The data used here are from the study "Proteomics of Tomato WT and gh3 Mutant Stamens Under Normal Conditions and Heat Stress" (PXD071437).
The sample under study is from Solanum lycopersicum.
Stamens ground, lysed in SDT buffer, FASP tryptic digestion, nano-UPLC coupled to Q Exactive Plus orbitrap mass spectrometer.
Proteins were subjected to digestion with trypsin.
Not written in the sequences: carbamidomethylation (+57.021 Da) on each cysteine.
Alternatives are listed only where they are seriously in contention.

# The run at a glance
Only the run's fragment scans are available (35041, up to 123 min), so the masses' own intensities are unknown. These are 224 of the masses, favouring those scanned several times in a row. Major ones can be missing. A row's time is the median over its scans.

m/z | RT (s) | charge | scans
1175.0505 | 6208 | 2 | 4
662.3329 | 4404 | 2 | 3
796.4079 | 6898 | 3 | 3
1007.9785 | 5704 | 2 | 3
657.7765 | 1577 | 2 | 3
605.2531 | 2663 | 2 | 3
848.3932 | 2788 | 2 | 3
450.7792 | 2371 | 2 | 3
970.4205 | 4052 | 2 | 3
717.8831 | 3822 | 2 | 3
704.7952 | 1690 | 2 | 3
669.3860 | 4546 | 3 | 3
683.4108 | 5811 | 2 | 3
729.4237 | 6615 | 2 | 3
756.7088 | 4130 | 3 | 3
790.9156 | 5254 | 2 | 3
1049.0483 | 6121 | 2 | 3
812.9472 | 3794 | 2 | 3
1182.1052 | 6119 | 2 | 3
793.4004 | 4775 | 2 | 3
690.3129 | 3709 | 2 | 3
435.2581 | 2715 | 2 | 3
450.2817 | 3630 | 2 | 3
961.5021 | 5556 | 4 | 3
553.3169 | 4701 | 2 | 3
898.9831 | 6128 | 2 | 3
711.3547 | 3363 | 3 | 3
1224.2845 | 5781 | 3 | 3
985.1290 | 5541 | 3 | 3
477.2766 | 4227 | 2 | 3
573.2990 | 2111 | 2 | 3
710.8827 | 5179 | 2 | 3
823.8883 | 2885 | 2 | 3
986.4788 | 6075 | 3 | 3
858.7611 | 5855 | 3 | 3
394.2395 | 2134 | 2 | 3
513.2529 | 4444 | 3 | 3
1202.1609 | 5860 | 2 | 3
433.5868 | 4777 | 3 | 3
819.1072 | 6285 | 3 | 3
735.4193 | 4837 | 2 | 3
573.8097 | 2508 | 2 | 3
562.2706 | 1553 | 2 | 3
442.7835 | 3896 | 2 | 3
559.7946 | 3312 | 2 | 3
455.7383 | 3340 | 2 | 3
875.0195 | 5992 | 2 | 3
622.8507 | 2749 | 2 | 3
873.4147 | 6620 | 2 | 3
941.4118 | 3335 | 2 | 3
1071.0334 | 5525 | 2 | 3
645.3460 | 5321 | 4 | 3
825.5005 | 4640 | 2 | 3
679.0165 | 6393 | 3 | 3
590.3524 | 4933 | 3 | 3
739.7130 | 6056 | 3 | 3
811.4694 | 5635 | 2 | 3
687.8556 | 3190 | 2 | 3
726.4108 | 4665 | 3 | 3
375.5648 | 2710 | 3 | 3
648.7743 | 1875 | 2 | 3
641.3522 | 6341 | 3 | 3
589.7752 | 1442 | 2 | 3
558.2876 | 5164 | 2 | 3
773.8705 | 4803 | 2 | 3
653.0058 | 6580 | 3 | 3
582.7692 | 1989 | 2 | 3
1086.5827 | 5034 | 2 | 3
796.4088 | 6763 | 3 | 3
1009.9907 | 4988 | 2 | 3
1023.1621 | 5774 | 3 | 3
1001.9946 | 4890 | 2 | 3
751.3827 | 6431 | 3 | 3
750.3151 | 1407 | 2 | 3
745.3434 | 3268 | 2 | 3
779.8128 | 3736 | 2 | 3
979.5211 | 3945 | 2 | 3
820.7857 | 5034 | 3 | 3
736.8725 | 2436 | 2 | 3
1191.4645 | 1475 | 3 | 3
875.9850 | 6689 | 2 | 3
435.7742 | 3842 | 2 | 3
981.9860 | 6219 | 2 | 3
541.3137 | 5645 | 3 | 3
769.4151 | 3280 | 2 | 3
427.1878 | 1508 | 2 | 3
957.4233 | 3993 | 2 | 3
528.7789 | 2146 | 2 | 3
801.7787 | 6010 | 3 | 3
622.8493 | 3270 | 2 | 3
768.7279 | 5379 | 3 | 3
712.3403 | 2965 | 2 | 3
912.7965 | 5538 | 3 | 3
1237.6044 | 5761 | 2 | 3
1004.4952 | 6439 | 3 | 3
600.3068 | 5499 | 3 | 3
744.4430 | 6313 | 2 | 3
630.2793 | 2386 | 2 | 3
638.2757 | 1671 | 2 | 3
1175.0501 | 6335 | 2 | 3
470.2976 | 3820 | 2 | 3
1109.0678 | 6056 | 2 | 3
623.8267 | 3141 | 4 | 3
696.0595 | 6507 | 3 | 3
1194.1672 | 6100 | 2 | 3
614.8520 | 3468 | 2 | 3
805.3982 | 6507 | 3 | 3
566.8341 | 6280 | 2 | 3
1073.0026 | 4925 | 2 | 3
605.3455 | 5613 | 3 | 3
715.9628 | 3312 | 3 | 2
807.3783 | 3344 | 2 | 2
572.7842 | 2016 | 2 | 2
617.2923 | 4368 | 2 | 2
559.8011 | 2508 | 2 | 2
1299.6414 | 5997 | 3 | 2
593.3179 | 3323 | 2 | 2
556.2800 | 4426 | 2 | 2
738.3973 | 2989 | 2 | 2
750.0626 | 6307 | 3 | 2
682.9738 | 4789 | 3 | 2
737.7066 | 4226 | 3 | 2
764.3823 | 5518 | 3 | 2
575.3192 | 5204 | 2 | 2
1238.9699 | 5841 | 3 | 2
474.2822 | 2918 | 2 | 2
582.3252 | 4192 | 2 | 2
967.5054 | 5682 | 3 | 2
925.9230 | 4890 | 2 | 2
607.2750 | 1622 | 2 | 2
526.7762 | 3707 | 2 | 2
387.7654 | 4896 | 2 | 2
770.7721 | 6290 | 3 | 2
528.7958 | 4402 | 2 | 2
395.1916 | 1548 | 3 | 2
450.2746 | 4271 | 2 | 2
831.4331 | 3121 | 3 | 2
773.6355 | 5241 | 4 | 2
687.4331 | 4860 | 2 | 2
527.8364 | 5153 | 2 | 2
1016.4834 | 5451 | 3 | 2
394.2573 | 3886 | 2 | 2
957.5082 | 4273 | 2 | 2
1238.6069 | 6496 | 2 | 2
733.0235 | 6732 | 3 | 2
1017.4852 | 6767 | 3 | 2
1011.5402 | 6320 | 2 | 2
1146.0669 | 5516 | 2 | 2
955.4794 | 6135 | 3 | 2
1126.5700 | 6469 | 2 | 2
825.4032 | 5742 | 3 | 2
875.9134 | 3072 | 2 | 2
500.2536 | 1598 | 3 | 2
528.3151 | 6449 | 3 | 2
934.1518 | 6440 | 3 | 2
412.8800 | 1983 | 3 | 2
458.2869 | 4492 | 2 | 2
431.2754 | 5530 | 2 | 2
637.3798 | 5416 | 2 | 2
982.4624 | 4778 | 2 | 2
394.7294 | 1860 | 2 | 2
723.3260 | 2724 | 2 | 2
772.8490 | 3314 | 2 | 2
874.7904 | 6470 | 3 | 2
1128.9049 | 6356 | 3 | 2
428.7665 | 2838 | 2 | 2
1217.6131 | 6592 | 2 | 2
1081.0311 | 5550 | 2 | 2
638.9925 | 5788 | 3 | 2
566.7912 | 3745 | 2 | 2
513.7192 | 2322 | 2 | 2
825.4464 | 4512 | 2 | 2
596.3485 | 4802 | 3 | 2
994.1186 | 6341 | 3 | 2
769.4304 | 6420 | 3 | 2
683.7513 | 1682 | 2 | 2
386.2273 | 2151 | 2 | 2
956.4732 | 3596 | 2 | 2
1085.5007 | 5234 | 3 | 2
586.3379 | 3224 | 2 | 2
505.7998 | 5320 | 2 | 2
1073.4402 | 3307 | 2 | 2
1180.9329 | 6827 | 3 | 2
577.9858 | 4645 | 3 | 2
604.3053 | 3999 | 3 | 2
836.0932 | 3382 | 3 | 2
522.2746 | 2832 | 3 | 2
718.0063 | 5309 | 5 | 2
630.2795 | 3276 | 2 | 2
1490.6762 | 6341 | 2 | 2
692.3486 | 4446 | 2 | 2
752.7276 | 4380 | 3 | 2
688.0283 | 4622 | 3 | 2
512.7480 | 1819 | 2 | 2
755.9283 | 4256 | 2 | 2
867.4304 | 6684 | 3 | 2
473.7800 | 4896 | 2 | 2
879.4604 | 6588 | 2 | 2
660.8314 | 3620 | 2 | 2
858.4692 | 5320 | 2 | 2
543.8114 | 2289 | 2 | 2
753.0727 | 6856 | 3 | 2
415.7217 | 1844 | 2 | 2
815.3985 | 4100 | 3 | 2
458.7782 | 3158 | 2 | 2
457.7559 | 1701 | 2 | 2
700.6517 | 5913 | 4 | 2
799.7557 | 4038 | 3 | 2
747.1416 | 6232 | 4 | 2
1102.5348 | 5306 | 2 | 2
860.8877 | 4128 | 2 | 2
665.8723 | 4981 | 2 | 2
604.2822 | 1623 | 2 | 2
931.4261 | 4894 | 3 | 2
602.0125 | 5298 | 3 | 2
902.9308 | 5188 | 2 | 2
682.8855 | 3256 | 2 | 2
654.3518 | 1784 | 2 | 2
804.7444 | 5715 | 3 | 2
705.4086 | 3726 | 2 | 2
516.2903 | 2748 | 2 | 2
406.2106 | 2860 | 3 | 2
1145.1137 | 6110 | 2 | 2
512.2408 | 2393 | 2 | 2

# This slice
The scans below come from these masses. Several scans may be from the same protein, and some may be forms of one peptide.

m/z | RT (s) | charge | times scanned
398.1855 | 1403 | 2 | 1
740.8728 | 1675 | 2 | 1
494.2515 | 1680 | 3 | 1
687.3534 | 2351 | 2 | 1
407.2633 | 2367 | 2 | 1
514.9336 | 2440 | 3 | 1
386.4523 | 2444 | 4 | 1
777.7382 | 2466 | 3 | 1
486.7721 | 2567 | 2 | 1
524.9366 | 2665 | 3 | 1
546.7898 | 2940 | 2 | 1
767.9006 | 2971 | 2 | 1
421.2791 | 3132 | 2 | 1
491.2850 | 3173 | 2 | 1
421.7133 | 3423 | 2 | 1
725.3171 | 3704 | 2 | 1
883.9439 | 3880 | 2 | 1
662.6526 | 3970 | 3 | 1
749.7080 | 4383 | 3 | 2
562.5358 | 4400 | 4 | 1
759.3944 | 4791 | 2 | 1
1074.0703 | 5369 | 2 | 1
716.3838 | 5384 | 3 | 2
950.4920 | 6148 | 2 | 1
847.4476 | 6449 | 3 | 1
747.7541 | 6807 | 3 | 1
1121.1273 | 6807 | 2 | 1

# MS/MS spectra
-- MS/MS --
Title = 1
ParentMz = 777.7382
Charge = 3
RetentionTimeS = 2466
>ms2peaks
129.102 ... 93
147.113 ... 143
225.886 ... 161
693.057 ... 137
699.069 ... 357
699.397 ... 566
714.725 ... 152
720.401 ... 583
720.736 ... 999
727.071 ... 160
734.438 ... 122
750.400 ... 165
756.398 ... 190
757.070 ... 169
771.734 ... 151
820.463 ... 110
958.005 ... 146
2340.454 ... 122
Leading candidate: unassigned

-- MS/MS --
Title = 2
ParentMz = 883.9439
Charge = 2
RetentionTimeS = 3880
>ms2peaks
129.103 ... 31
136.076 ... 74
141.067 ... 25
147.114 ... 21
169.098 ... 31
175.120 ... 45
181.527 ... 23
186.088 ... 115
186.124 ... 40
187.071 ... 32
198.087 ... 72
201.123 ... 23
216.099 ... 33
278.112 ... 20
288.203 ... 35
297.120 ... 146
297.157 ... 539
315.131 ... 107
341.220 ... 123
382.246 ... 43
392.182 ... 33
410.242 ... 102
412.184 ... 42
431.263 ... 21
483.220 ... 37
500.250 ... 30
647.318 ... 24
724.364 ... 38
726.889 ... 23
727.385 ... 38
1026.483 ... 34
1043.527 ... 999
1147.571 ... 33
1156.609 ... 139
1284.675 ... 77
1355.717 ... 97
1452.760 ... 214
Leading candidate: [Acetyl]-GSQPAQIPTSFGHELR (0.99)
Source protein: Transcription elongation factor SPT4 homolog (LOC101248963, A0A3Q7FY88)
Interpreted peaks:
* 175.120 = y(1) +R
* 288.203 = y(2) +L
* 1043.527 = y(9)
* 1156.609 = y(10) +I
* 1284.675 = y(11) +Q
* 1355.717 = y(12) +A
* 1452.760 = y(13) +P
* 726.889 = y(13)^2
* 187.071 = b(2) +[Acetyl]-GS
* 315.131 = b(3) +Q
* 412.184 = b(4) +P
* 483.220 = b(5) +A
* 724.364 = b(7) +QI
* 297.120 = b(3)-18
* 169.098 = int(PA)
* 198.087 = int(SQ-18)
* 216.099 = int(SQ)
* 297.157 = int(QPA)
* 410.242 = int(PAQI)
* 727.385 = y(13)^2 13C

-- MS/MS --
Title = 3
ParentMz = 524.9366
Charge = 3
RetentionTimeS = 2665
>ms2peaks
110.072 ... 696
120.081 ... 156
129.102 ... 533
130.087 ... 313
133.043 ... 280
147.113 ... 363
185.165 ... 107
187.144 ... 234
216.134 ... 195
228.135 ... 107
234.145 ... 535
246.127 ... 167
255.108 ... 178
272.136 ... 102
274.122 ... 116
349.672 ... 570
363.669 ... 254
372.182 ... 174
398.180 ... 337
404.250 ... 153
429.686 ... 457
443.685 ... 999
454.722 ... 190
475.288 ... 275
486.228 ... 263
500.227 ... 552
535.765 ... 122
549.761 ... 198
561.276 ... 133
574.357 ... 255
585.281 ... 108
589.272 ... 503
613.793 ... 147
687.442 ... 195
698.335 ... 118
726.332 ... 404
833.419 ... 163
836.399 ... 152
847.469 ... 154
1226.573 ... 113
Leading candidate: DRPYGHCLVAGISK (0.99)
Source protein: 60S ribosomal protein L27 (LOC101251893, A0A3Q7GZ83)
Interpreted peaks:
* 147.113 = y(1) +K
* 234.145 = y(2) +S
* 404.250 = y(4) +GI
* 475.288 = y(5) +A
* 574.357 = y(6) +V
* 687.442 = y(7) +L
* 847.469 = y(8) +C
* 272.136 = b(2) +DR
* 589.272 = b(5) +PYG
* 726.332 = b(6) +H
* 363.669 = b(6)^2
* 443.685 = b(7)^2 +C
* 500.227 = b(8)^2 +L
* 549.761 = b(9)^2 +V
* 585.281 = b(10)^2 +A
* 1226.573 = b(11) +G
* 613.793 = b(11)^2
* 129.102 = y(1)-18
* 130.087 = y(1)-17
* 216.134 = y(2)-18
* 255.108 = b(2)-17
* 561.276 = a(5)
* 698.335 = a(6)
* 228.135 = int(VAG)
* 246.127 = int(CL-28)
* 274.122 = int(CL)
* 110.072 = H immonium
* 133.043 = C(cam) immonium

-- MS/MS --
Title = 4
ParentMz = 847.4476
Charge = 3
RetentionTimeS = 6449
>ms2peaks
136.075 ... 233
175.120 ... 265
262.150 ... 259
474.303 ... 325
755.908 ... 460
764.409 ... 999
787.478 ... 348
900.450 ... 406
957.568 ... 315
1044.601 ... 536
Leading candidate: ATDAEWLLLPAGNGSSGLEAIVLSR (0.90)
Source protein: Zeaxanthin epoxidase, chloroplastic (A0A3Q7FC15)
Interpreted peaks:
* 175.120 = y(1) +R
* 262.150 = y(2) +S
* 474.303 = y(4) +VL
* 787.478 = y(7) +EAI
* 957.568 = y(9) +GL
* 1044.601 = y(10) +S
* 764.409 = y(16)^2
* 900.450 = b(8)
* 755.908 = y(16)-17^2

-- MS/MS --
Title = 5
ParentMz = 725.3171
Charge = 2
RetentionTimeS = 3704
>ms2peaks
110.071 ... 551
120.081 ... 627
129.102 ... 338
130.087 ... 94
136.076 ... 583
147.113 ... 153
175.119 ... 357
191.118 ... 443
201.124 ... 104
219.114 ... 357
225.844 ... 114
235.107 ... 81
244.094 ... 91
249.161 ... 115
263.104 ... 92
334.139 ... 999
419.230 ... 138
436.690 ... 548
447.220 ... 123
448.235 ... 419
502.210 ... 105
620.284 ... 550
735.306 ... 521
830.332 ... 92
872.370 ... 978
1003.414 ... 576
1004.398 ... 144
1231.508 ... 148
Leading candidate: AFDLMHDGDCLR (0.99)
Source protein: S-(hydroxymethyl)glutathione dehydrogenase (ADH3, D2Y3F4)
Interpreted peaks:
* 175.119 = y(1) +R
* 448.235 = y(3) +CL
* 620.284 = y(5) +GD
* 735.306 = y(6) +D
* 872.370 = y(7) +H
* 436.690 = y(7)^2
* 1003.414 = y(8) +M
* 502.210 = y(8)^2
* 1231.508 = y(10) +DL
* 219.114 = b(2) +AF
* 334.139 = b(3) +D
* 447.220 = b(4) +L
* 191.118 = a(2)
* 419.230 = a(4)
* 235.107 = int(FD-28)
* 263.104 = int(FD)
* 110.071 = H immonium
* 120.081 = F immonium

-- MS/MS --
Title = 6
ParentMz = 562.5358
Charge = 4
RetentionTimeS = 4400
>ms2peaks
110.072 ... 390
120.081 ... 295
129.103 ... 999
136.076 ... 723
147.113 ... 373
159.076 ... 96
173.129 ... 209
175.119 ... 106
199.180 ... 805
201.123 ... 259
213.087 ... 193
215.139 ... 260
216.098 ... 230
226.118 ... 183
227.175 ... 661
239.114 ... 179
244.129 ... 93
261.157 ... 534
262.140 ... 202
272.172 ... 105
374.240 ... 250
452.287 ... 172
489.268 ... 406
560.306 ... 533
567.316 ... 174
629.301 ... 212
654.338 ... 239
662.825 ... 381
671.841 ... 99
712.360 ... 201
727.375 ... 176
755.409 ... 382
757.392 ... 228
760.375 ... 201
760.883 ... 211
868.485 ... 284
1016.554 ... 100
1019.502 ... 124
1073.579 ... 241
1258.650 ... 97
Leading candidate: EIKVDEYITHNMTLADINK (0.90)
Source protein: S-(hydroxymethyl)glutathione dehydrogenase (ADH3, D2Y3F4)
Interpreted peaks:
* 147.113 = y(1) +K
* 261.157 = y(2) +N
* 374.240 = y(3) +I
* 489.268 = y(4) +D
* 560.306 = y(5) +A
* 671.841 = b(11)^2
* 129.103 = y(1)-18
* 244.129 = y(2)-17
* 452.287 = b(4)-18
* 567.316 = b(5)-18
* 662.825 = b(11)-18^2
* 215.139 = a(2)
* 110.072 = H immonium
* 136.076 = Y immonium

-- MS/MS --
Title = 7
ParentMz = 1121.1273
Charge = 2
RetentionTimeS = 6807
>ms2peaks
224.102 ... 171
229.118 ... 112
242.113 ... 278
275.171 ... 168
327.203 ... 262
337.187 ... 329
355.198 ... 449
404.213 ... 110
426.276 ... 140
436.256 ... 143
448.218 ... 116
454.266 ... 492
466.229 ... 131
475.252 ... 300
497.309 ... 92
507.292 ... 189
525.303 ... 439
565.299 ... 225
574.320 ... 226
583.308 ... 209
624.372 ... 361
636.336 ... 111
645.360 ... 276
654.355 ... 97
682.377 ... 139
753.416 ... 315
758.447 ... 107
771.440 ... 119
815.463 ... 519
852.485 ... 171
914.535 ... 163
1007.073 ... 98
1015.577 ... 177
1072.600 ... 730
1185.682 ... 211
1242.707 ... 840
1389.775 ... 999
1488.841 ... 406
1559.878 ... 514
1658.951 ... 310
Leading candidate: VEPGSIVAVFGLGTVGLAVAEGAK (0.99)
Source protein: S-(hydroxymethyl)glutathione dehydrogenase (ADH3, D2Y3F4)
Interpreted peaks:
* 275.171 = y(3) +GAK
* 404.213 = y(4) +E
* 475.252 = y(5) +A
* 574.320 = y(6) +V
* 645.360 = y(7) +A
* 758.447 = y(8) +L
* 815.463 = y(9) +G
* 914.535 = y(10) +V
* 1015.577 = y(11) +T
* 1072.600 = y(12) +G
* 1185.682 = y(13) +L
* 1242.707 = y(14) +G
* 1389.775 = y(15) +F
* 1488.841 = y(16) +V
* 1559.878 = y(17) +A
* 1658.951 = y(18) +V
* 1007.073 = y(22)^2
* 229.118 = b(2) +VE
* 583.308 = b(6)
* 682.377 = b(7) +V
* 753.416 = b(8) +A
* 852.485 = b(9) +V
* 771.440 = y(17)-18^2
* 565.299 = b(6)-18
* 224.102 = int(PGS-18)
* 242.113 = int(PGS)
* 355.198 = int(PGSI)
* 454.266 = int(PGSIV)
* 525.303 = int(PGSIVA)

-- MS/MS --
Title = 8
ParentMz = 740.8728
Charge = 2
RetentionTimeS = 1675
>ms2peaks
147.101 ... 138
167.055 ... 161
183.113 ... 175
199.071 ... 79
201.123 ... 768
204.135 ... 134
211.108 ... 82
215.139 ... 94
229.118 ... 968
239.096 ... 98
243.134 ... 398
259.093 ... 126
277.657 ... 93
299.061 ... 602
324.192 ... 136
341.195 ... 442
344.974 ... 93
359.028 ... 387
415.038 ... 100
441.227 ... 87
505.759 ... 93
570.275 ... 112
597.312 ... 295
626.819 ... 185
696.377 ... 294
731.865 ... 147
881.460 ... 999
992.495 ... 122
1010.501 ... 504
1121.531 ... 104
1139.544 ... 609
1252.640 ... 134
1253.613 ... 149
Leading candidate: EVIEEGQVQQHGK (0.99)
Source protein: Plasmamembrane intrinsic protein 2.8 (PIP2-7, A0A3Q7EUR0)
Interpreted peaks:
* 204.135 = y(2) +GK
* 341.195 = y(3) +H
* 597.312 = y(5) +QQ
* 696.377 = y(6) +V
* 881.460 = y(8) +GQ
* 1010.501 = y(9) +E
* 505.759 = y(9)^2
* 1139.544 = y(10) +E
* 570.275 = y(10)^2
* 1252.640 = y(11) +I
* 626.819 = y(11)^2
* 229.118 = b(2) +EV
* 992.495 = y(9)-18
* 1121.531 = y(10)-18
* 211.108 = b(2)-18
* 324.192 = b(3)-18
* 201.123 = a(2)
* 731.865 = precursor-18^2
* 215.139 = int(IE-28)
* 243.134 = int(IE)
* 259.093 = int(EE)

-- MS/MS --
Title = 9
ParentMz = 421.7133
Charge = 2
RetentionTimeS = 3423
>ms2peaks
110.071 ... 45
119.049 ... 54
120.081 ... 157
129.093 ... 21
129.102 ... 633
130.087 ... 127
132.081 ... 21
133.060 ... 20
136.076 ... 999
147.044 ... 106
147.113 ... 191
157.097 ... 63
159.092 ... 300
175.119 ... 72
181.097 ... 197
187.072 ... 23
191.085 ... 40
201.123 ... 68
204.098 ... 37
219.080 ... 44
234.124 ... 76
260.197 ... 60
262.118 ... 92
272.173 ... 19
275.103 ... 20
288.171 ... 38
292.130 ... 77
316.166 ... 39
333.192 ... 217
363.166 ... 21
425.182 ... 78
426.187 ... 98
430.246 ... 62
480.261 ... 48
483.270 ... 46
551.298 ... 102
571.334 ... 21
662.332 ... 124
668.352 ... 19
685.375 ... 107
Leading candidate: no peptide assigned

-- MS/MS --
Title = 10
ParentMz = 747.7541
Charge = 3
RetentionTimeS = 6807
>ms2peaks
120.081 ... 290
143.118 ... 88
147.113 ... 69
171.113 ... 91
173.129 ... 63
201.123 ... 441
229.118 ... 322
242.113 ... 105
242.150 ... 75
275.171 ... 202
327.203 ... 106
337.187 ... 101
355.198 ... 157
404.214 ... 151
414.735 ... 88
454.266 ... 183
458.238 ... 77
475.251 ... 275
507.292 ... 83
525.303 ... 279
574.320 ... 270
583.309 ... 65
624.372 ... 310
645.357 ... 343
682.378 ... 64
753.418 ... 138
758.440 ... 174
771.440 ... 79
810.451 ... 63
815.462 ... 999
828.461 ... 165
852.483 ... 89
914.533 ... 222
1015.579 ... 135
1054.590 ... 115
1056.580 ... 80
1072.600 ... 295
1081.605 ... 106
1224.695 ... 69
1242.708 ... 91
Same neutral mass as scan 7, in a different charge state and at about the same time. Recurring here: that scan's y(6), y(7), y(8), y(9), y(10), y(11), y(12) and y(14).
Leading candidate: VEPGSIVAVFGLGTVGLAVAEGAK (0.99)
Source protein: S-(hydroxymethyl)glutathione dehydrogenase (ADH3, D2Y3F4)
Interpreted peaks:
* 147.113 = y(1) +K
* 275.171 = y(3) +GA
* 404.214 = y(4) +E
* 475.251 = y(5) +A
* 574.320 = y(6) +V
* 645.357 = y(7) +A
* 758.440 = y(8) +L
* 815.462 = y(9) +G
* 914.533 = y(10) +V
* 1015.579 = y(11) +T
* 1072.600 = y(12) +G
* 1242.708 = y(14) +GL
* 229.118 = b(2) +VE
* 583.309 = b(6)
* 682.378 = b(7) +V
* 753.418 = b(8) +A
* 852.483 = b(9) +V
* 1056.580 = b(11) +FG
* 1054.590 = y(12)-18
* 1224.695 = y(14)-18
* 771.440 = y(17)-18^2
* 201.123 = a(2)
* 143.118 = int(VA-28)
* 171.113 = int(VA)
* 242.113 = int(PGS)
* 242.150 = int(GLA)
* 355.198 = int(PGSI)
* 454.266 = int(PGSIV)
* 525.303 = int(PGSIVA)
* 120.081 = F immonium

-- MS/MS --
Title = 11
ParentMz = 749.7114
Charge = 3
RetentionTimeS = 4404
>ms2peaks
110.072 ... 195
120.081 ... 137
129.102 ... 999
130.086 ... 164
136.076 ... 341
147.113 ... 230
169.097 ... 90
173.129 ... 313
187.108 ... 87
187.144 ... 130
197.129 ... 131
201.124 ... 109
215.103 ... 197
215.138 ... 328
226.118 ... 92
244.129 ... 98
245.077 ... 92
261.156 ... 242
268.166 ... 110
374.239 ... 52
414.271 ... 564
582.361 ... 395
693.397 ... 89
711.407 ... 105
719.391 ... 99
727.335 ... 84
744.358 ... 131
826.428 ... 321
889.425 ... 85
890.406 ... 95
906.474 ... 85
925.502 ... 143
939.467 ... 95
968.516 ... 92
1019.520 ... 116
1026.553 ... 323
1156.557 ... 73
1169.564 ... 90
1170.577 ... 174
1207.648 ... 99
Same neutral mass as scan 6, in a different charge state and at about the same time. Shared peaks include scan 6's y(1), y(2) and y(3).
Leading candidate: EIKVDEYITHNMTLADINK (0.90)
Source protein: S-(hydroxymethyl)glutathione dehydrogenase (ADH3, D2Y3F4)
Interpreted peaks:
* 147.113 = y(1) +K
* 261.156 = y(2) +N
* 374.239 = y(3) +I
* 1019.520 = y(9)
* 889.425 = y(15)^2
* 129.102 = y(1)-18
* 130.086 = y(1)-17
* 244.129 = y(2)-17
* 215.138 = a(2)
* 110.072 = H immonium
* 136.076 = Y immonium

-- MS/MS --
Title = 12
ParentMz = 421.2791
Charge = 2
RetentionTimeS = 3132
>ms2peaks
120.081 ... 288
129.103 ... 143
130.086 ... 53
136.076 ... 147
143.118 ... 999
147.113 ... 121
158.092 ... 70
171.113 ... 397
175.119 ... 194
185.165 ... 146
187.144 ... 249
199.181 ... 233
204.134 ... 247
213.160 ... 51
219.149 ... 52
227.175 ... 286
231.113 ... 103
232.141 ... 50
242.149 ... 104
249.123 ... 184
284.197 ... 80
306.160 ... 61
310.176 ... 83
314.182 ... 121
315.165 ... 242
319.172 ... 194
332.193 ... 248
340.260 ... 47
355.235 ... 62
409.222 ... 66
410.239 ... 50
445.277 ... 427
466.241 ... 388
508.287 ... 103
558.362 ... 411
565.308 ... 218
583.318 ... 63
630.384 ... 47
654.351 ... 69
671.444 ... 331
Leading candidate: AVILLQGK (0.50); else AVLLLQGK (0.50)
The sequence fits with Ile and with Leu.
Source protein: 60S ribosomal protein L27 (LOC101251893, A0A3Q7GZ83)
Interpreted peaks, taking the likeliest candidate:
* 147.113 = y(1) +K
* 204.134 = y(2) +G
* 332.193 = y(3) +Q
* 445.277 = y(4) +L
* 558.362 = y(5) +L
* 671.444 = y(6) +I
* 171.113 = b(2) +AV
* 284.197 = b(3) +I
* 129.103 = y(1)-18
* 130.086 = y(1)-17
* 314.182 = y(3)-18
* 315.165 = y(3)-17
* 143.118 = a(2)
* 185.165 = int(VI-28)
* 199.181 = int(IL-28)
* 213.160 = int(VI)
* 227.175 = int(IL)
* 242.149 = int(LQ)
* 340.260 = int(ILL)
* 355.235 = int(LLQ)

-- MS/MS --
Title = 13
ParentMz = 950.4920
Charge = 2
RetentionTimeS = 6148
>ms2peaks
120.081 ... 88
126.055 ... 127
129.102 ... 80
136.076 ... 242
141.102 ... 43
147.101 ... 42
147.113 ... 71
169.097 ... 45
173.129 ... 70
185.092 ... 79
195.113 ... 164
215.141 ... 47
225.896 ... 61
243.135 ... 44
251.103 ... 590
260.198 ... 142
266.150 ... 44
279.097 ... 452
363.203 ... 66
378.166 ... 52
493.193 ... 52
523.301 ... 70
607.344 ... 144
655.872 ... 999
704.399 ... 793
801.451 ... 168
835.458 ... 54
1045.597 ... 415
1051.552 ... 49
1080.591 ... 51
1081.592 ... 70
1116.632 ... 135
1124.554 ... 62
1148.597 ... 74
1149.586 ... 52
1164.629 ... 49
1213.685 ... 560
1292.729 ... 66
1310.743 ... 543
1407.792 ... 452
Leading candidate: DYVDPPPAPLLDFAELK (0.99)
Source protein: Plasmamembrane intrinsic protein 2.8 (PIP2-7, A0A3Q7EUR0)
Interpreted peaks:
* 147.113 = y(1) +K
* 260.198 = y(2) +L
* 607.344 = y(5) +FAE
* 835.458 = y(7) +LD
* 1045.597 = y(9) +PL
* 523.301 = y(9)^2
* 1116.632 = y(10) +A
* 1213.685 = y(11) +P
* 1310.743 = y(12) +P
* 655.872 = y(12)^2
* 1407.792 = y(13) +P
* 704.399 = y(13)^2
* 279.097 = b(2) +DY
* 378.166 = b(3) +V
* 493.193 = b(4) +D
* 129.102 = y(1)-18
* 1292.729 = y(12)-18
* 251.103 = a(2)
* 141.102 = int(PA-28)
* 169.097 = int(PA)
* 195.113 = int(PP)
* 215.141 = int(EL-28)
* 243.135 = int(EL)
* 266.150 = int(PPA)
* 363.203 = int(PPPA)
* 120.081 = F immonium
* 136.076 = Y immonium

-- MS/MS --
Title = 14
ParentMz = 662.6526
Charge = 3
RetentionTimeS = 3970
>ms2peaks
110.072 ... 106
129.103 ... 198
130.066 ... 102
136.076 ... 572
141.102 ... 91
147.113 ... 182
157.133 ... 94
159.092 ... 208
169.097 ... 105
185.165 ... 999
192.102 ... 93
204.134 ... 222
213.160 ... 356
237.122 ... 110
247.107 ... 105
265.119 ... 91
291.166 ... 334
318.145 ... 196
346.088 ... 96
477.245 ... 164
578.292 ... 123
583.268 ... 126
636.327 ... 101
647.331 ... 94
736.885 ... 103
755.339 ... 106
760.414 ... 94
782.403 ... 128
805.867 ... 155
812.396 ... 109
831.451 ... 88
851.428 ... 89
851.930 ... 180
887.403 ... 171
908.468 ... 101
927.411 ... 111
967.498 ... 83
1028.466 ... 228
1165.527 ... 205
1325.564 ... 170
Leading candidate: VLYTALCHTDAYTWSGK (0.99)
Source protein: S-(hydroxymethyl)glutathione dehydrogenase (ADH3, D2Y3F4)
Interpreted peaks:
* 147.113 = y(1) +K
* 204.134 = y(2) +G
* 291.166 = y(3) +S
* 477.245 = y(4) +W
* 578.292 = y(5) +T
* 812.396 = y(7) +AY
* 1028.466 = y(9) +TD
* 1165.527 = y(10) +H
* 583.268 = y(10)^2
* 1325.564 = y(11) +C
* 755.339 = y(13)^2 +AL
* 805.867 = y(14)^2 +T
* 887.403 = y(15)^2 +Y
* 213.160 = b(2) +VL
* 129.103 = y(1)-18
* 185.165 = a(2)
* 237.122 = int(YT-28)
* 247.107 = int(YT-18)
* 265.119 = int(YT)
* 110.072 = H immonium
* 136.076 = Y immonium
* 159.092 = W immonium

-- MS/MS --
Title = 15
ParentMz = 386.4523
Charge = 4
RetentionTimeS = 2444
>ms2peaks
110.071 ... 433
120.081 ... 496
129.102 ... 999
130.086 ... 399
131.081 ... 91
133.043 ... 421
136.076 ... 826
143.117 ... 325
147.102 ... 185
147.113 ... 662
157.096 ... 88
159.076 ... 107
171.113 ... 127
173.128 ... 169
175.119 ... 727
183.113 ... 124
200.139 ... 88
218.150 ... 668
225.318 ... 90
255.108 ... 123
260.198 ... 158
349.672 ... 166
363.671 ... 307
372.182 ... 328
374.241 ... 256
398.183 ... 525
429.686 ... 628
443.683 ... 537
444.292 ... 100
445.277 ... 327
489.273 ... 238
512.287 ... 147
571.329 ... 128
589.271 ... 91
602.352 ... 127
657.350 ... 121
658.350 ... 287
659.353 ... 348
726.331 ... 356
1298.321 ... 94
Leading candidate: DRPYGHCLVAGVAK (0.99)
Source protein: a variant or close relative of 60S ribosomal protein L27 (LOC101251893, A0A3Q7GZ83)
Interpreted peaks:
* 147.113 = y(1) +K
* 218.150 = y(2) +A
* 374.241 = y(4) +GV
* 445.277 = y(5) +A
* 589.271 = b(5)
* 726.331 = b(6) +H
* 363.671 = b(6)^2
* 443.683 = b(7)^2 +C
* 129.102 = y(1)-18
* 130.086 = y(1)-17
* 200.139 = y(2)-18
* 255.108 = b(2)-17
* 143.117 = int(VA-28)
* 157.096 = int(GV)
* 171.113 = int(VA)
* 110.071 = H immonium
* 133.043 = C(cam) immonium
* 136.076 = Y immonium

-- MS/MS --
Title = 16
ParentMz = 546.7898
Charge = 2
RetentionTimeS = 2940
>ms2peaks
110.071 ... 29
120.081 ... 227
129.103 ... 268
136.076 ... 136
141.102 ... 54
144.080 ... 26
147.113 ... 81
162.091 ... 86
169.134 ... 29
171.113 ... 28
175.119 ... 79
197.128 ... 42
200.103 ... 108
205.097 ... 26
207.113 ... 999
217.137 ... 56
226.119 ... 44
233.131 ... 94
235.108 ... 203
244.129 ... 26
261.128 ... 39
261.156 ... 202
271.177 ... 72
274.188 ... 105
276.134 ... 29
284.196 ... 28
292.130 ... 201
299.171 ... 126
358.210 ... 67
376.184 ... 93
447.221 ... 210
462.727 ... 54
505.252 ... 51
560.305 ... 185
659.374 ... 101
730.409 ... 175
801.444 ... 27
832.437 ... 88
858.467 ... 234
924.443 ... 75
Leading candidate: SFGAAVIADNK (0.99)
Source protein: Plasmamembrane intrinsic protein 2.8 (PIP2-7, A0A3Q7EUR0)
Interpreted peaks:
* 147.113 = y(1) +K
* 261.156 = y(2) +N
* 376.184 = y(3) +D
* 447.221 = y(4) +A
* 560.305 = y(5) +I
* 659.374 = y(6) +V
* 730.409 = y(7) +A
* 801.444 = y(8) +A
* 858.467 = y(9) +G
* 235.108 = b(2) +SF
* 292.130 = b(3) +G
* 129.103 = y(1)-18
* 244.129 = y(2)-17
* 207.113 = a(2)
* 171.113 = int(AV)
* 200.103 = int(GAA)
* 205.097 = int(FG)
* 276.134 = int(FGA)
* 284.196 = int(AVI)
* 299.171 = int(GAAV)
* 120.081 = F immonium

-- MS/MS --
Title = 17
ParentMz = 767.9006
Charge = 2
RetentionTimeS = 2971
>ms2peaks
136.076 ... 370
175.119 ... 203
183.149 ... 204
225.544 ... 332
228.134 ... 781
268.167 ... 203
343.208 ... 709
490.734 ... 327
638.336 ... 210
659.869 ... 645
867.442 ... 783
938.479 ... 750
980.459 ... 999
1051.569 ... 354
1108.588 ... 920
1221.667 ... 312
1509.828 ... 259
Leading candidate: ESPLGLATQSAHPAR (0.99)
Source protein: Nucleolar protein 10 (LOC101254236, A0A3Q7I6I2)
Interpreted peaks:
* 175.119 = y(1) +R
* 343.208 = y(3) +PA
* 638.336 = y(6) +SAH
* 867.442 = y(8) +TQ
* 938.479 = y(9) +A
* 1051.569 = y(10) +L
* 1108.588 = y(11) +G
* 1221.667 = y(12) +L
* 659.869 = y(13)^2 +P
* 268.167 = int(PLG)

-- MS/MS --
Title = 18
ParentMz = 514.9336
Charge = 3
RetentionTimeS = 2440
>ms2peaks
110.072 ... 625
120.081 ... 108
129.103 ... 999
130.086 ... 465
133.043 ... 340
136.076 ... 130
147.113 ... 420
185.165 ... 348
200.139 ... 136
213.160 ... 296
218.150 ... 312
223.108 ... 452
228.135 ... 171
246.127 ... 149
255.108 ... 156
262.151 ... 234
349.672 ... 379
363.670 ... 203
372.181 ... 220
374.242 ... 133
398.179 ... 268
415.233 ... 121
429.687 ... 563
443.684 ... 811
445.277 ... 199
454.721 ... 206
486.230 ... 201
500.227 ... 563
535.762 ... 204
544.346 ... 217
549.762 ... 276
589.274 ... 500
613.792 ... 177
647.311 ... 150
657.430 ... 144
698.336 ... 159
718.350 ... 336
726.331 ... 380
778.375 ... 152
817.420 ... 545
The same neutral mass as scan 15, in a different charge state and at about the same time. Recurring here: scan 15's b(5), b(6), b(6)^2, b(7)^2, y(1), y(2), y(4) and y(5).
Leading candidate: DRPYGHCLVAGVAK (0.99)
Source protein: a variant or close relative of 60S ribosomal protein L27 (LOC101251893, A0A3Q7GZ83)
Interpreted peaks:
* 147.113 = y(1) +K
* 218.150 = y(2) +A
* 374.242 = y(4) +GV
* 445.277 = y(5) +A
* 544.346 = y(6) +V
* 657.430 = y(7) +L
* 589.274 = b(5)
* 726.331 = b(6) +H
* 363.670 = b(6)^2
* 443.684 = b(7)^2 +C
* 500.227 = b(8)^2 +L
* 549.762 = b(9)^2 +V
* 613.792 = b(11)^2 +AG
* 129.103 = y(1)-18
* 130.086 = y(1)-17
* 200.139 = y(2)-18
* 255.108 = b(2)-17
* 698.336 = a(6)
* 185.165 = int(LV-28)
* 213.160 = int(LV)
* 228.135 = int(VAG)
* 110.072 = H immonium
* 133.043 = C(cam) immonium
* 136.076 = Y immonium

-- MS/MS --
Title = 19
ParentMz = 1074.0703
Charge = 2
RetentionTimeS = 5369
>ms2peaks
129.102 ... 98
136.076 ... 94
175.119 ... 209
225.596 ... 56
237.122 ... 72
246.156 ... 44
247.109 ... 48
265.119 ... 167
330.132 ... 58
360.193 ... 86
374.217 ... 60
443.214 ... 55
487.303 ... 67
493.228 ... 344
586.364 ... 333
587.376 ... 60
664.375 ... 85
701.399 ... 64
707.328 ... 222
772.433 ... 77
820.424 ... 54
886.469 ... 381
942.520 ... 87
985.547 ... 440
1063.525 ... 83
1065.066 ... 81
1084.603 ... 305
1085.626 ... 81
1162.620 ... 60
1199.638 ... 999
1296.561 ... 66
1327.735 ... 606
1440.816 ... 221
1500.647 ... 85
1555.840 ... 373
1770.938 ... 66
Leading candidate: YTLDVDLKDVVNADVLQAR (0.99)
Source protein: 60S ribosomal protein L27 (LOC101251893, A0A3Q7GZ83)
Interpreted peaks:
* 175.119 = y(1) +R
* 246.156 = y(2) +A
* 374.217 = y(3) +Q
* 487.303 = y(4) +L
* 586.364 = y(5) +V
* 701.399 = y(6) +D
* 772.433 = y(7) +A
* 886.469 = y(8) +N
* 985.547 = y(9) +V
* 1084.603 = y(10) +V
* 1199.638 = y(11) +D
* 1327.735 = y(12) +K
* 664.375 = y(12)^2
* 1440.816 = y(13) +L
* 1555.840 = y(14) +D
* 265.119 = b(2) +YT
* 493.228 = b(4) +LD
* 707.328 = b(6) +VD
* 820.424 = b(7) +L
* 1063.525 = b(9) +KD
* 1162.620 = b(10) +V
* 247.109 = b(2)-18
* 360.193 = b(3)-18
* 237.122 = a(2)
* 1065.066 = precursor-18^2
* 330.132 = int(DVD)
* 443.214 = int(LDVD)
* 136.076 = Y immonium

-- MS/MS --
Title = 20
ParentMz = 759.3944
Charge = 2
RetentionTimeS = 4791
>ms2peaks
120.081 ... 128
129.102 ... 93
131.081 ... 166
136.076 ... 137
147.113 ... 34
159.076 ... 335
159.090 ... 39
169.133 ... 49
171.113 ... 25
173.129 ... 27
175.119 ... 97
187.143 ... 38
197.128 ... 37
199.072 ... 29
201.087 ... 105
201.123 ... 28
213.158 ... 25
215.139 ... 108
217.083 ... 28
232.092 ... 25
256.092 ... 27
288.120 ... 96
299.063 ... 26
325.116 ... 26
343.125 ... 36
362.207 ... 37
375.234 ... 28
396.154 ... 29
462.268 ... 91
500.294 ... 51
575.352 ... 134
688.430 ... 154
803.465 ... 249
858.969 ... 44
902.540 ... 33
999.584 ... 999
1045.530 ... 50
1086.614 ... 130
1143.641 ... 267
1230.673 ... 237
Leading candidate: SAESGSPVDIISSLR (0.99)
Source protein: Zeaxanthin epoxidase, chloroplastic (A0A3Q7FC15)
Interpreted peaks:
* 175.119 = y(1) +R
* 375.234 = y(3) +SL
* 462.268 = y(4) +S
* 575.352 = y(5) +I
* 688.430 = y(6) +I
* 803.465 = y(7) +D
* 902.540 = y(8) +V
* 999.584 = y(9) +P
* 500.294 = y(9)^2
* 1086.614 = y(10) +S
* 1143.641 = y(11) +G
* 1230.673 = y(12) +S
* 159.076 = b(2) +SA
* 288.120 = b(3) +E
* 131.081 = a(2)
* 169.133 = int(PV-28)
* 173.129 = int(IS-28)
* 197.128 = int(PV)
* 199.072 = int(ES-18)
* 201.087 = int(AE)
* 201.123 = int(IS)
* 217.083 = int(ES)
* 232.092 = int(SGS)

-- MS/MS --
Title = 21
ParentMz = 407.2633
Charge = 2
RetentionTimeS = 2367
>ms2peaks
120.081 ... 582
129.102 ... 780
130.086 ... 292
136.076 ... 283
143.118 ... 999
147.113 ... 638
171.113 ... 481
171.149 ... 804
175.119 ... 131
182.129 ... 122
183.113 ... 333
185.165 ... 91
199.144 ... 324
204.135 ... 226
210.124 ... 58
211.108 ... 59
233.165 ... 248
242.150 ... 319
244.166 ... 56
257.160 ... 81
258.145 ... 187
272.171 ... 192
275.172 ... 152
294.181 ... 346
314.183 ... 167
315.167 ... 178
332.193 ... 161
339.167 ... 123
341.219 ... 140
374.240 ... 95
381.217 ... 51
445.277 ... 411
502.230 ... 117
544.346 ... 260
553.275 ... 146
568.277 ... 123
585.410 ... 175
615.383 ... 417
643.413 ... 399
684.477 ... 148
Leading candidate: AVVVLQGK (0.98)
Source protein: a variant or close relative of 60S ribosomal protein L27 (LOC101251893, A0A3Q7GZ83)
Interpreted peaks:
* 147.113 = y(1) +K
* 204.135 = y(2) +G
* 332.193 = y(3) +Q
* 445.277 = y(4) +L
* 544.346 = y(5) +V
* 643.413 = y(6) +V
* 171.113 = b(2) +AV
* 129.102 = y(1)-18
* 130.086 = y(1)-17
* 314.183 = y(3)-18
* 315.167 = y(3)-17
* 143.118 = a(2)
* 341.219 = int(VLQ)

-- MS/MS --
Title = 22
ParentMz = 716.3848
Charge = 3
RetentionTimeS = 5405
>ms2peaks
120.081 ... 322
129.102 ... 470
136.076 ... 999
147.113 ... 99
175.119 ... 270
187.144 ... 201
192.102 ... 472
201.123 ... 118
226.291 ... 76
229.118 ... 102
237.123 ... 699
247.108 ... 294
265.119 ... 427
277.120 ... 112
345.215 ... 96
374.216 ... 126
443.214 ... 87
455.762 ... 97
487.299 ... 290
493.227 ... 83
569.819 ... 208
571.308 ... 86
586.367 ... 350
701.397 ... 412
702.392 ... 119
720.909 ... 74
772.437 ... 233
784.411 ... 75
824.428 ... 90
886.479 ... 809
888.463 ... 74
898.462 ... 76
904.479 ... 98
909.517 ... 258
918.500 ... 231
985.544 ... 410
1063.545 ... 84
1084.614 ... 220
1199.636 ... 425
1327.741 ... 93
Same neutral mass as scan 19, in a different charge state. The peaks in common include scan 19's y(5), y(6), y(7), y(8), y(9), y(10), y(11) and y(12).
Leading candidate: YTLDVDLKDVVNADVLQAR (0.99)
Source protein: 60S ribosomal protein L27 (LOC101251893, A0A3Q7GZ83)
Interpreted peaks:
* 175.119 = y(1) +R
* 374.216 = y(3) +QA
* 487.299 = y(4) +L
* 586.367 = y(5) +V
* 701.397 = y(6) +D
* 772.437 = y(7) +A
* 886.479 = y(8) +N
* 985.544 = y(9) +V
* 1084.614 = y(10) +V
* 1199.636 = y(11) +D
* 1327.741 = y(12) +K
* 720.909 = y(13)^2 +L
* 265.119 = b(2) +YT
* 493.227 = b(4) +LD
* 1063.545 = b(9)
* 247.108 = b(2)-18
* 237.123 = a(2)
* 201.123 = int(LD-28)
* 229.118 = int(LD)
* 443.214 = int(LDVD)
* 136.076 = Y immonium

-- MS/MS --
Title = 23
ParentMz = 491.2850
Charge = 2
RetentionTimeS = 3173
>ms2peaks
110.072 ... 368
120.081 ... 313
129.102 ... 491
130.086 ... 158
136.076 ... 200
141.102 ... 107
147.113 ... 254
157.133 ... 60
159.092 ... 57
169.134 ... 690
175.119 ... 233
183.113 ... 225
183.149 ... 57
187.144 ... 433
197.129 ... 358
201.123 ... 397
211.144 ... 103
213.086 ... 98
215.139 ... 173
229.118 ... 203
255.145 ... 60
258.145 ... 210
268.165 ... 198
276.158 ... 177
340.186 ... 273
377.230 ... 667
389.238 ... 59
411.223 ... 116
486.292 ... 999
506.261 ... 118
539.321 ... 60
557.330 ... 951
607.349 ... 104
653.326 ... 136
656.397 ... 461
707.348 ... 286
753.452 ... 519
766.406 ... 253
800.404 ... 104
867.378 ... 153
Leading candidate: IDPVAPLEK (0.99)
Source protein: S-(hydroxymethyl)glutathione dehydrogenase (ADH3, D2Y3F4)
Interpreted peaks:
* 147.113 = y(1) +K
* 276.158 = y(2) +E
* 389.238 = y(3) +L
* 486.292 = y(4) +P
* 557.330 = y(5) +A
* 656.397 = y(6) +V
* 753.452 = y(7) +P
* 377.230 = y(7)^2
* 229.118 = b(2) +ID
* 129.102 = y(1)-18
* 130.086 = y(1)-17
* 258.145 = y(2)-18
* 539.321 = y(5)-18
* 201.123 = a(2)
* 169.134 = int(PV-28)
* 183.149 = int(PL-28)
* 197.129 = int(PV)
* 211.144 = int(PL)
* 213.086 = int(DP)
* 268.165 = int(PVA)
* 340.186 = int(PLE)
* 411.223 = int(APLE)
* 607.349 = int(PVAPLE)

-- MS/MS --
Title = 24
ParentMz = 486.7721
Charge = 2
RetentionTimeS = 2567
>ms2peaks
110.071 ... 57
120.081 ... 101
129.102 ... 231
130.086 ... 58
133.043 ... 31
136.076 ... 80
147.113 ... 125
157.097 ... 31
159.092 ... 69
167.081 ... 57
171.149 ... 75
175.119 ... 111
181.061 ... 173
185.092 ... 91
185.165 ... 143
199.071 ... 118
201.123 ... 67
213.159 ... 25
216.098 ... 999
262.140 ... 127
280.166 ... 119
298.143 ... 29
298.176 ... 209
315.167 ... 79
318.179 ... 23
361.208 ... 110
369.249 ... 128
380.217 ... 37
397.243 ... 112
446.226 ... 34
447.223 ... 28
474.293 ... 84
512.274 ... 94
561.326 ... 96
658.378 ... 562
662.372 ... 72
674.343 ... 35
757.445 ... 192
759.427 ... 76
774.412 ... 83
Leading candidate: SQVPSLVDK (0.99)
Source protein: S-(hydroxymethyl)glutathione dehydrogenase (ADH3, D2Y3F4)
Interpreted peaks:
* 147.113 = y(1) +K
* 262.140 = y(2) +D
* 361.208 = y(3) +V
* 474.293 = y(4) +L
* 561.326 = y(5) +S
* 658.378 = y(6) +P
* 757.445 = y(7) +V
* 216.098 = b(2) +SQ
* 315.167 = b(3) +V
* 129.102 = y(1)-18
* 130.086 = y(1)-17
* 199.071 = b(2)-17
* 298.143 = b(3)-17
* 157.097 = int(PS-28)
* 167.081 = int(PS-18)
* 185.092 = int(PS)
* 185.165 = int(LV-28)
* 201.123 = int(SL)
* 213.159 = int(LV)
* 280.166 = int(PSL-18)
* 298.176 = int(PSL)
* 397.243 = int(VPSL)
* 512.274 = int(PSLVD)

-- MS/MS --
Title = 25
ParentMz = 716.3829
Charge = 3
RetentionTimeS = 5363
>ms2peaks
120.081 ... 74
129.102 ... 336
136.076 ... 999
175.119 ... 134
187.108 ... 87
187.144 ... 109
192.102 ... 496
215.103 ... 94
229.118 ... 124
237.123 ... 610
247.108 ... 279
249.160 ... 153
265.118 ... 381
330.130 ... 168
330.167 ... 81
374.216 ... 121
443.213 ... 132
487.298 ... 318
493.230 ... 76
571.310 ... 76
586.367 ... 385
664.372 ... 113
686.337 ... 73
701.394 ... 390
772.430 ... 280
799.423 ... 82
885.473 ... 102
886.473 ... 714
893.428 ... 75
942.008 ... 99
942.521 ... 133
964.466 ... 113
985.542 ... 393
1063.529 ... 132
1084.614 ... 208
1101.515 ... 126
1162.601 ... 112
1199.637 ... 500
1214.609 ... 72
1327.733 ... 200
The same neutral mass as scan 19, in a different charge state and at about the same time. Recurring here: scan 19's y(6), y(7), y(8), y(9), y(10), y(11), y(12) and y(12)^2.
Leading candidate: YTLDVDLKDVVNADVLQAR (0.99)
Source protein: 60S ribosomal protein L27 (LOC101251893, A0A3Q7GZ83)
Interpreted peaks:
* 175.119 = y(1) +R
* 374.216 = y(3) +QA
* 487.298 = y(4) +L
* 586.367 = y(5) +V
* 701.394 = y(6) +D
* 772.430 = y(7) +A
* 886.473 = y(8) +N
* 985.542 = y(9) +V
* 1084.614 = y(10) +V
* 1199.637 = y(11) +D
* 1327.733 = y(12) +K
* 664.372 = y(12)^2
* 885.473 = y(16)^2
* 942.008 = y(17)^2 +L
* 265.118 = b(2) +YT
* 493.230 = b(4) +LD
* 1063.529 = b(9)
* 1162.601 = b(10) +V
* 247.108 = b(2)-18
* 237.123 = a(2)
* 187.108 = int(DV-28)
* 215.103 = int(DV)
* 229.118 = int(LD)
* 330.130 = int(DVD)
* 330.167 = int(TLD)
* 443.213 = int(LDVD)
* 136.076 = Y immonium

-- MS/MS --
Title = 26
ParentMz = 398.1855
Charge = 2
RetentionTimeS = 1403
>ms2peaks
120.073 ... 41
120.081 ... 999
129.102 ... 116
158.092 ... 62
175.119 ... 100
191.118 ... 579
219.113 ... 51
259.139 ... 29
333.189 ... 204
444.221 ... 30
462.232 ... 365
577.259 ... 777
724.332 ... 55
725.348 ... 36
Leading candidate: AFDEGTR (0.99)
Source protein: 60S ribosomal protein L27 (LOC101251893, A0A3Q7GZ83)
Interpreted peaks:
* 175.119 = y(1) +R
* 333.189 = y(3) +GT
* 462.232 = y(4) +E
* 577.259 = y(5) +D
* 724.332 = y(6) +F
* 219.113 = b(2) +AF
* 158.092 = y(1)-17
* 259.139 = y(2)-17
* 444.221 = y(4)-18
* 191.118 = a(2)
* 120.081 = F immonium

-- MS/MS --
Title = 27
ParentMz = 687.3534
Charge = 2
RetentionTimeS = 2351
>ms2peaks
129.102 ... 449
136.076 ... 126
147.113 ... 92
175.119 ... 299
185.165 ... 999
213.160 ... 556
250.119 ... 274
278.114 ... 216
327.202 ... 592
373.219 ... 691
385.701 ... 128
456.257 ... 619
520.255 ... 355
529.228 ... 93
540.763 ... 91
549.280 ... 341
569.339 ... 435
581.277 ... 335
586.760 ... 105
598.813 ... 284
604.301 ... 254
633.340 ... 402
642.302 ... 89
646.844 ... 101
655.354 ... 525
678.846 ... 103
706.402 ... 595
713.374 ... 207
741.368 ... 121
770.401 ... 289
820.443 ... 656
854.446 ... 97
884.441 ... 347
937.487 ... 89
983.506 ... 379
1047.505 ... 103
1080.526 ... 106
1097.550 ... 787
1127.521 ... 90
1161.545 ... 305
Leading candidate: LVNYNHIM[Oxidation]PTR (0.99)
Source protein: 60S ribosomal protein L27 (LOC101251893, A0A3Q7GZ83)
Interpreted peaks:
* 175.119 = y(1) +R
* 373.219 = y(3) +PT
* 520.255 = y(4) +M[Oxidation]
* 633.340 = y(5) +I
* 770.401 = y(6) +H
* 385.701 = y(6)^2
* 884.441 = y(7) +N
* 1047.505 = y(8) +Y
* 1161.545 = y(9) +N
* 581.277 = y(9)^2
* 213.160 = b(2) +LV
* 327.202 = b(3) +N
* 741.368 = b(6) +YNH
* 854.446 = b(7) +I
* 456.257 = y(4)-64
* 569.339 = y(5)-64
* 706.402 = y(6)-64
* 820.443 = y(7)-64
* 983.506 = y(8)-64
* 1097.550 = y(9)-64
* 549.280 = y(9)-64^2
* 937.487 = b(8)-64
* 1080.526 = b(9)-18
* 540.763 = b(9)-18^2
* 185.165 = a(2)
* 713.374 = a(6)
* 655.354 = precursor-64^2
* 678.846 = precursor-17^2
* 250.119 = int(NY-28)
* 278.114 = int(NY)
* 136.076 = Y immonium

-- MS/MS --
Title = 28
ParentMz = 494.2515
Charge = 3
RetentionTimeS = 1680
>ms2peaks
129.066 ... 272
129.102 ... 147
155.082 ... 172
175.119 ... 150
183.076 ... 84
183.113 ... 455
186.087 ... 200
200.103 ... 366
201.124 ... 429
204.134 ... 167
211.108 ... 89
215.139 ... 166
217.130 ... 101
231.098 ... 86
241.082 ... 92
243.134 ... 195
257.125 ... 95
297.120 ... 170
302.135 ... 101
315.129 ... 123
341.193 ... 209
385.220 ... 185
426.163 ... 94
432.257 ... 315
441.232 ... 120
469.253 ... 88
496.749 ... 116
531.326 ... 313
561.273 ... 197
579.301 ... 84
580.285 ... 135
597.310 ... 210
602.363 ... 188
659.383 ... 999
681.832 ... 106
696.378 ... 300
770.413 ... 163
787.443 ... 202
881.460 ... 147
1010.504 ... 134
The same neutral mass as scan 8, in a different charge state and at about the same time. The peaks in common include that scan's y(2), y(3), y(5), y(6), y(8) and y(9).
Leading candidate: EVIEEGQVQQHGK (0.99)
Source protein: Plasmamembrane intrinsic protein 2.8 (PIP2-7, A0A3Q7EUR0)
Interpreted peaks:
* 204.134 = y(2) +GK
* 341.193 = y(3) +H
* 469.253 = y(4) +Q
* 597.310 = y(5) +Q
* 696.378 = y(6) +V
* 881.460 = y(8) +GQ
* 441.232 = y(8)^2
* 1010.504 = y(9) +E
* 129.102 = y(1)-18
* 580.285 = y(5)-17
* 496.749 = y(9)-18^2
* 561.273 = y(10)-18^2
* 211.108 = b(2)-18
* 201.124 = a(2)
* 297.120 = int(EGQ-18)
* 315.129 = int(EGQ)
Looks chimeric with: GAAQGAVSVAR (2+, m/z 493.77): b(2) 129.066, y(1) 175.119, b(3) 200.103, y(4) 432.257, y(5) 531.326, y(6) 602.363, y(7) 659.383, y(8) 787.443

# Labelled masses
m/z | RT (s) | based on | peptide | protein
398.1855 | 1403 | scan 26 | AFDEGTR | 60S ribosomal protein L27 (A0A3Q7GZ83)
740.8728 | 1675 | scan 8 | EVIEEGQVQQHGK | PIP2-7
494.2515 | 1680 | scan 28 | EVIEEGQVQQHGK | PIP2-7
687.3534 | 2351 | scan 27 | LVNYNHIM[Oxidation]PTR | 60S ribosomal protein L27 (A0A3Q7GZ83)
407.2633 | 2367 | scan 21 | AVVVLQGK | a variant or close relative of 60S ribosomal protein L27 (A0A3Q7GZ83)
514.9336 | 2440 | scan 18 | DRPYGHCLVAGVAK | a variant or close relative of 60S ribosomal protein L27 (A0A3Q7GZ83)
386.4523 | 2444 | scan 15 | DRPYGHCLVAGVAK | a variant or close relative of 60S ribosomal protein L27 (A0A3Q7GZ83)
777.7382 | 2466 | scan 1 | unknown | -
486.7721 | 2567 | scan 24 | SQVPSLVDK | ADH3
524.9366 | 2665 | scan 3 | DRPYGHCLVAGISK | 60S ribosomal protein L27 (A0A3Q7GZ83)
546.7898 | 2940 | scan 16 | SFGAAVIADNK | PIP2-7
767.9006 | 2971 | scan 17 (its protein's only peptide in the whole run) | ESPLGLATQSAHPAR | Nucleolar protein 10 (A0A3Q7I6I2) (rests on one peptide)
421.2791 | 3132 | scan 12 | AVILLQGK (I or L uncertain) | 60S ribosomal protein L27 (A0A3Q7GZ83)
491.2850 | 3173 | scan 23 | IDPVAPLEK | ADH3
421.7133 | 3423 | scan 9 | unknown | -
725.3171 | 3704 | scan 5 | AFDLMHDGDCLR | ADH3
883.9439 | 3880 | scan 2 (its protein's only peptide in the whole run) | [Acetyl]-GSQPAQIPTSFGHELR | Transcription elongation factor SPT4 homolog (A0A3Q7FY88) (rests on one peptide)
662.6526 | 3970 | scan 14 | VLYTALCHTDAYTWSGK | ADH3
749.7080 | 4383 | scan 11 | EIKVDEYITHNMTLADINK | ADH3
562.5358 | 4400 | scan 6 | EIKVDEYITHNMTLADINK | ADH3
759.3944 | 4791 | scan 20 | SAESGSPVDIISSLR | Zeaxanthin epoxidase, chloroplastic (A0A3Q7FC15)
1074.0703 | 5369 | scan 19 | YTLDVDLKDVVNADVLQAR | 60S ribosomal protein L27 (A0A3Q7GZ83)
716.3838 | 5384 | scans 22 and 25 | YTLDVDLKDVVNADVLQAR | 60S ribosomal protein L27 (A0A3Q7GZ83)
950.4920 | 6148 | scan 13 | DYVDPPPAPLLDFAELK | PIP2-7
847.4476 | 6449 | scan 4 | ATDAEWLLLPAGNGSSGLEAIVLSR | Zeaxanthin epoxidase, chloroplastic (A0A3Q7FC15)
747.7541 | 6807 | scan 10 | VEPGSIVAVFGLGTVGLAVAEGAK | ADH3
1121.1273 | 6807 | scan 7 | VEPGSIVAVFGLGTVGLAVAEGAK | ADH3

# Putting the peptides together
- Scans 3, 12, 15, 18, 19, 21, 22, 25, 26 and 27: 7 peptides of 60S ribosomal protein L27 (LOC101251893, A0A3Q7GZ83) or of its close relatives.
- Scans 4 and 20: 2 peptides of Zeaxanthin epoxidase, chloroplastic (A0A3Q7FC15). These scans cover residues 427-441 and 548-572 of its 684 residues.
- Scans 5, 6, 7, 10, 11, 14, 23 and 24: 6 peptides of S-(hydroxymethyl)glutathione dehydrogenase (ADH3, D2Y3F4). These scans cover residues 41-57, 163-171, 192-215, 329-337 and 342-372 of its 379 residues.
- Scans 8, 13, 16 and 28: 3 peptides of Plasmamembrane intrinsic protein 2.8 (PIP2-7, A0A3Q7EUR0). These scans cover residues 28-57 and 252-262 of its 307 residues.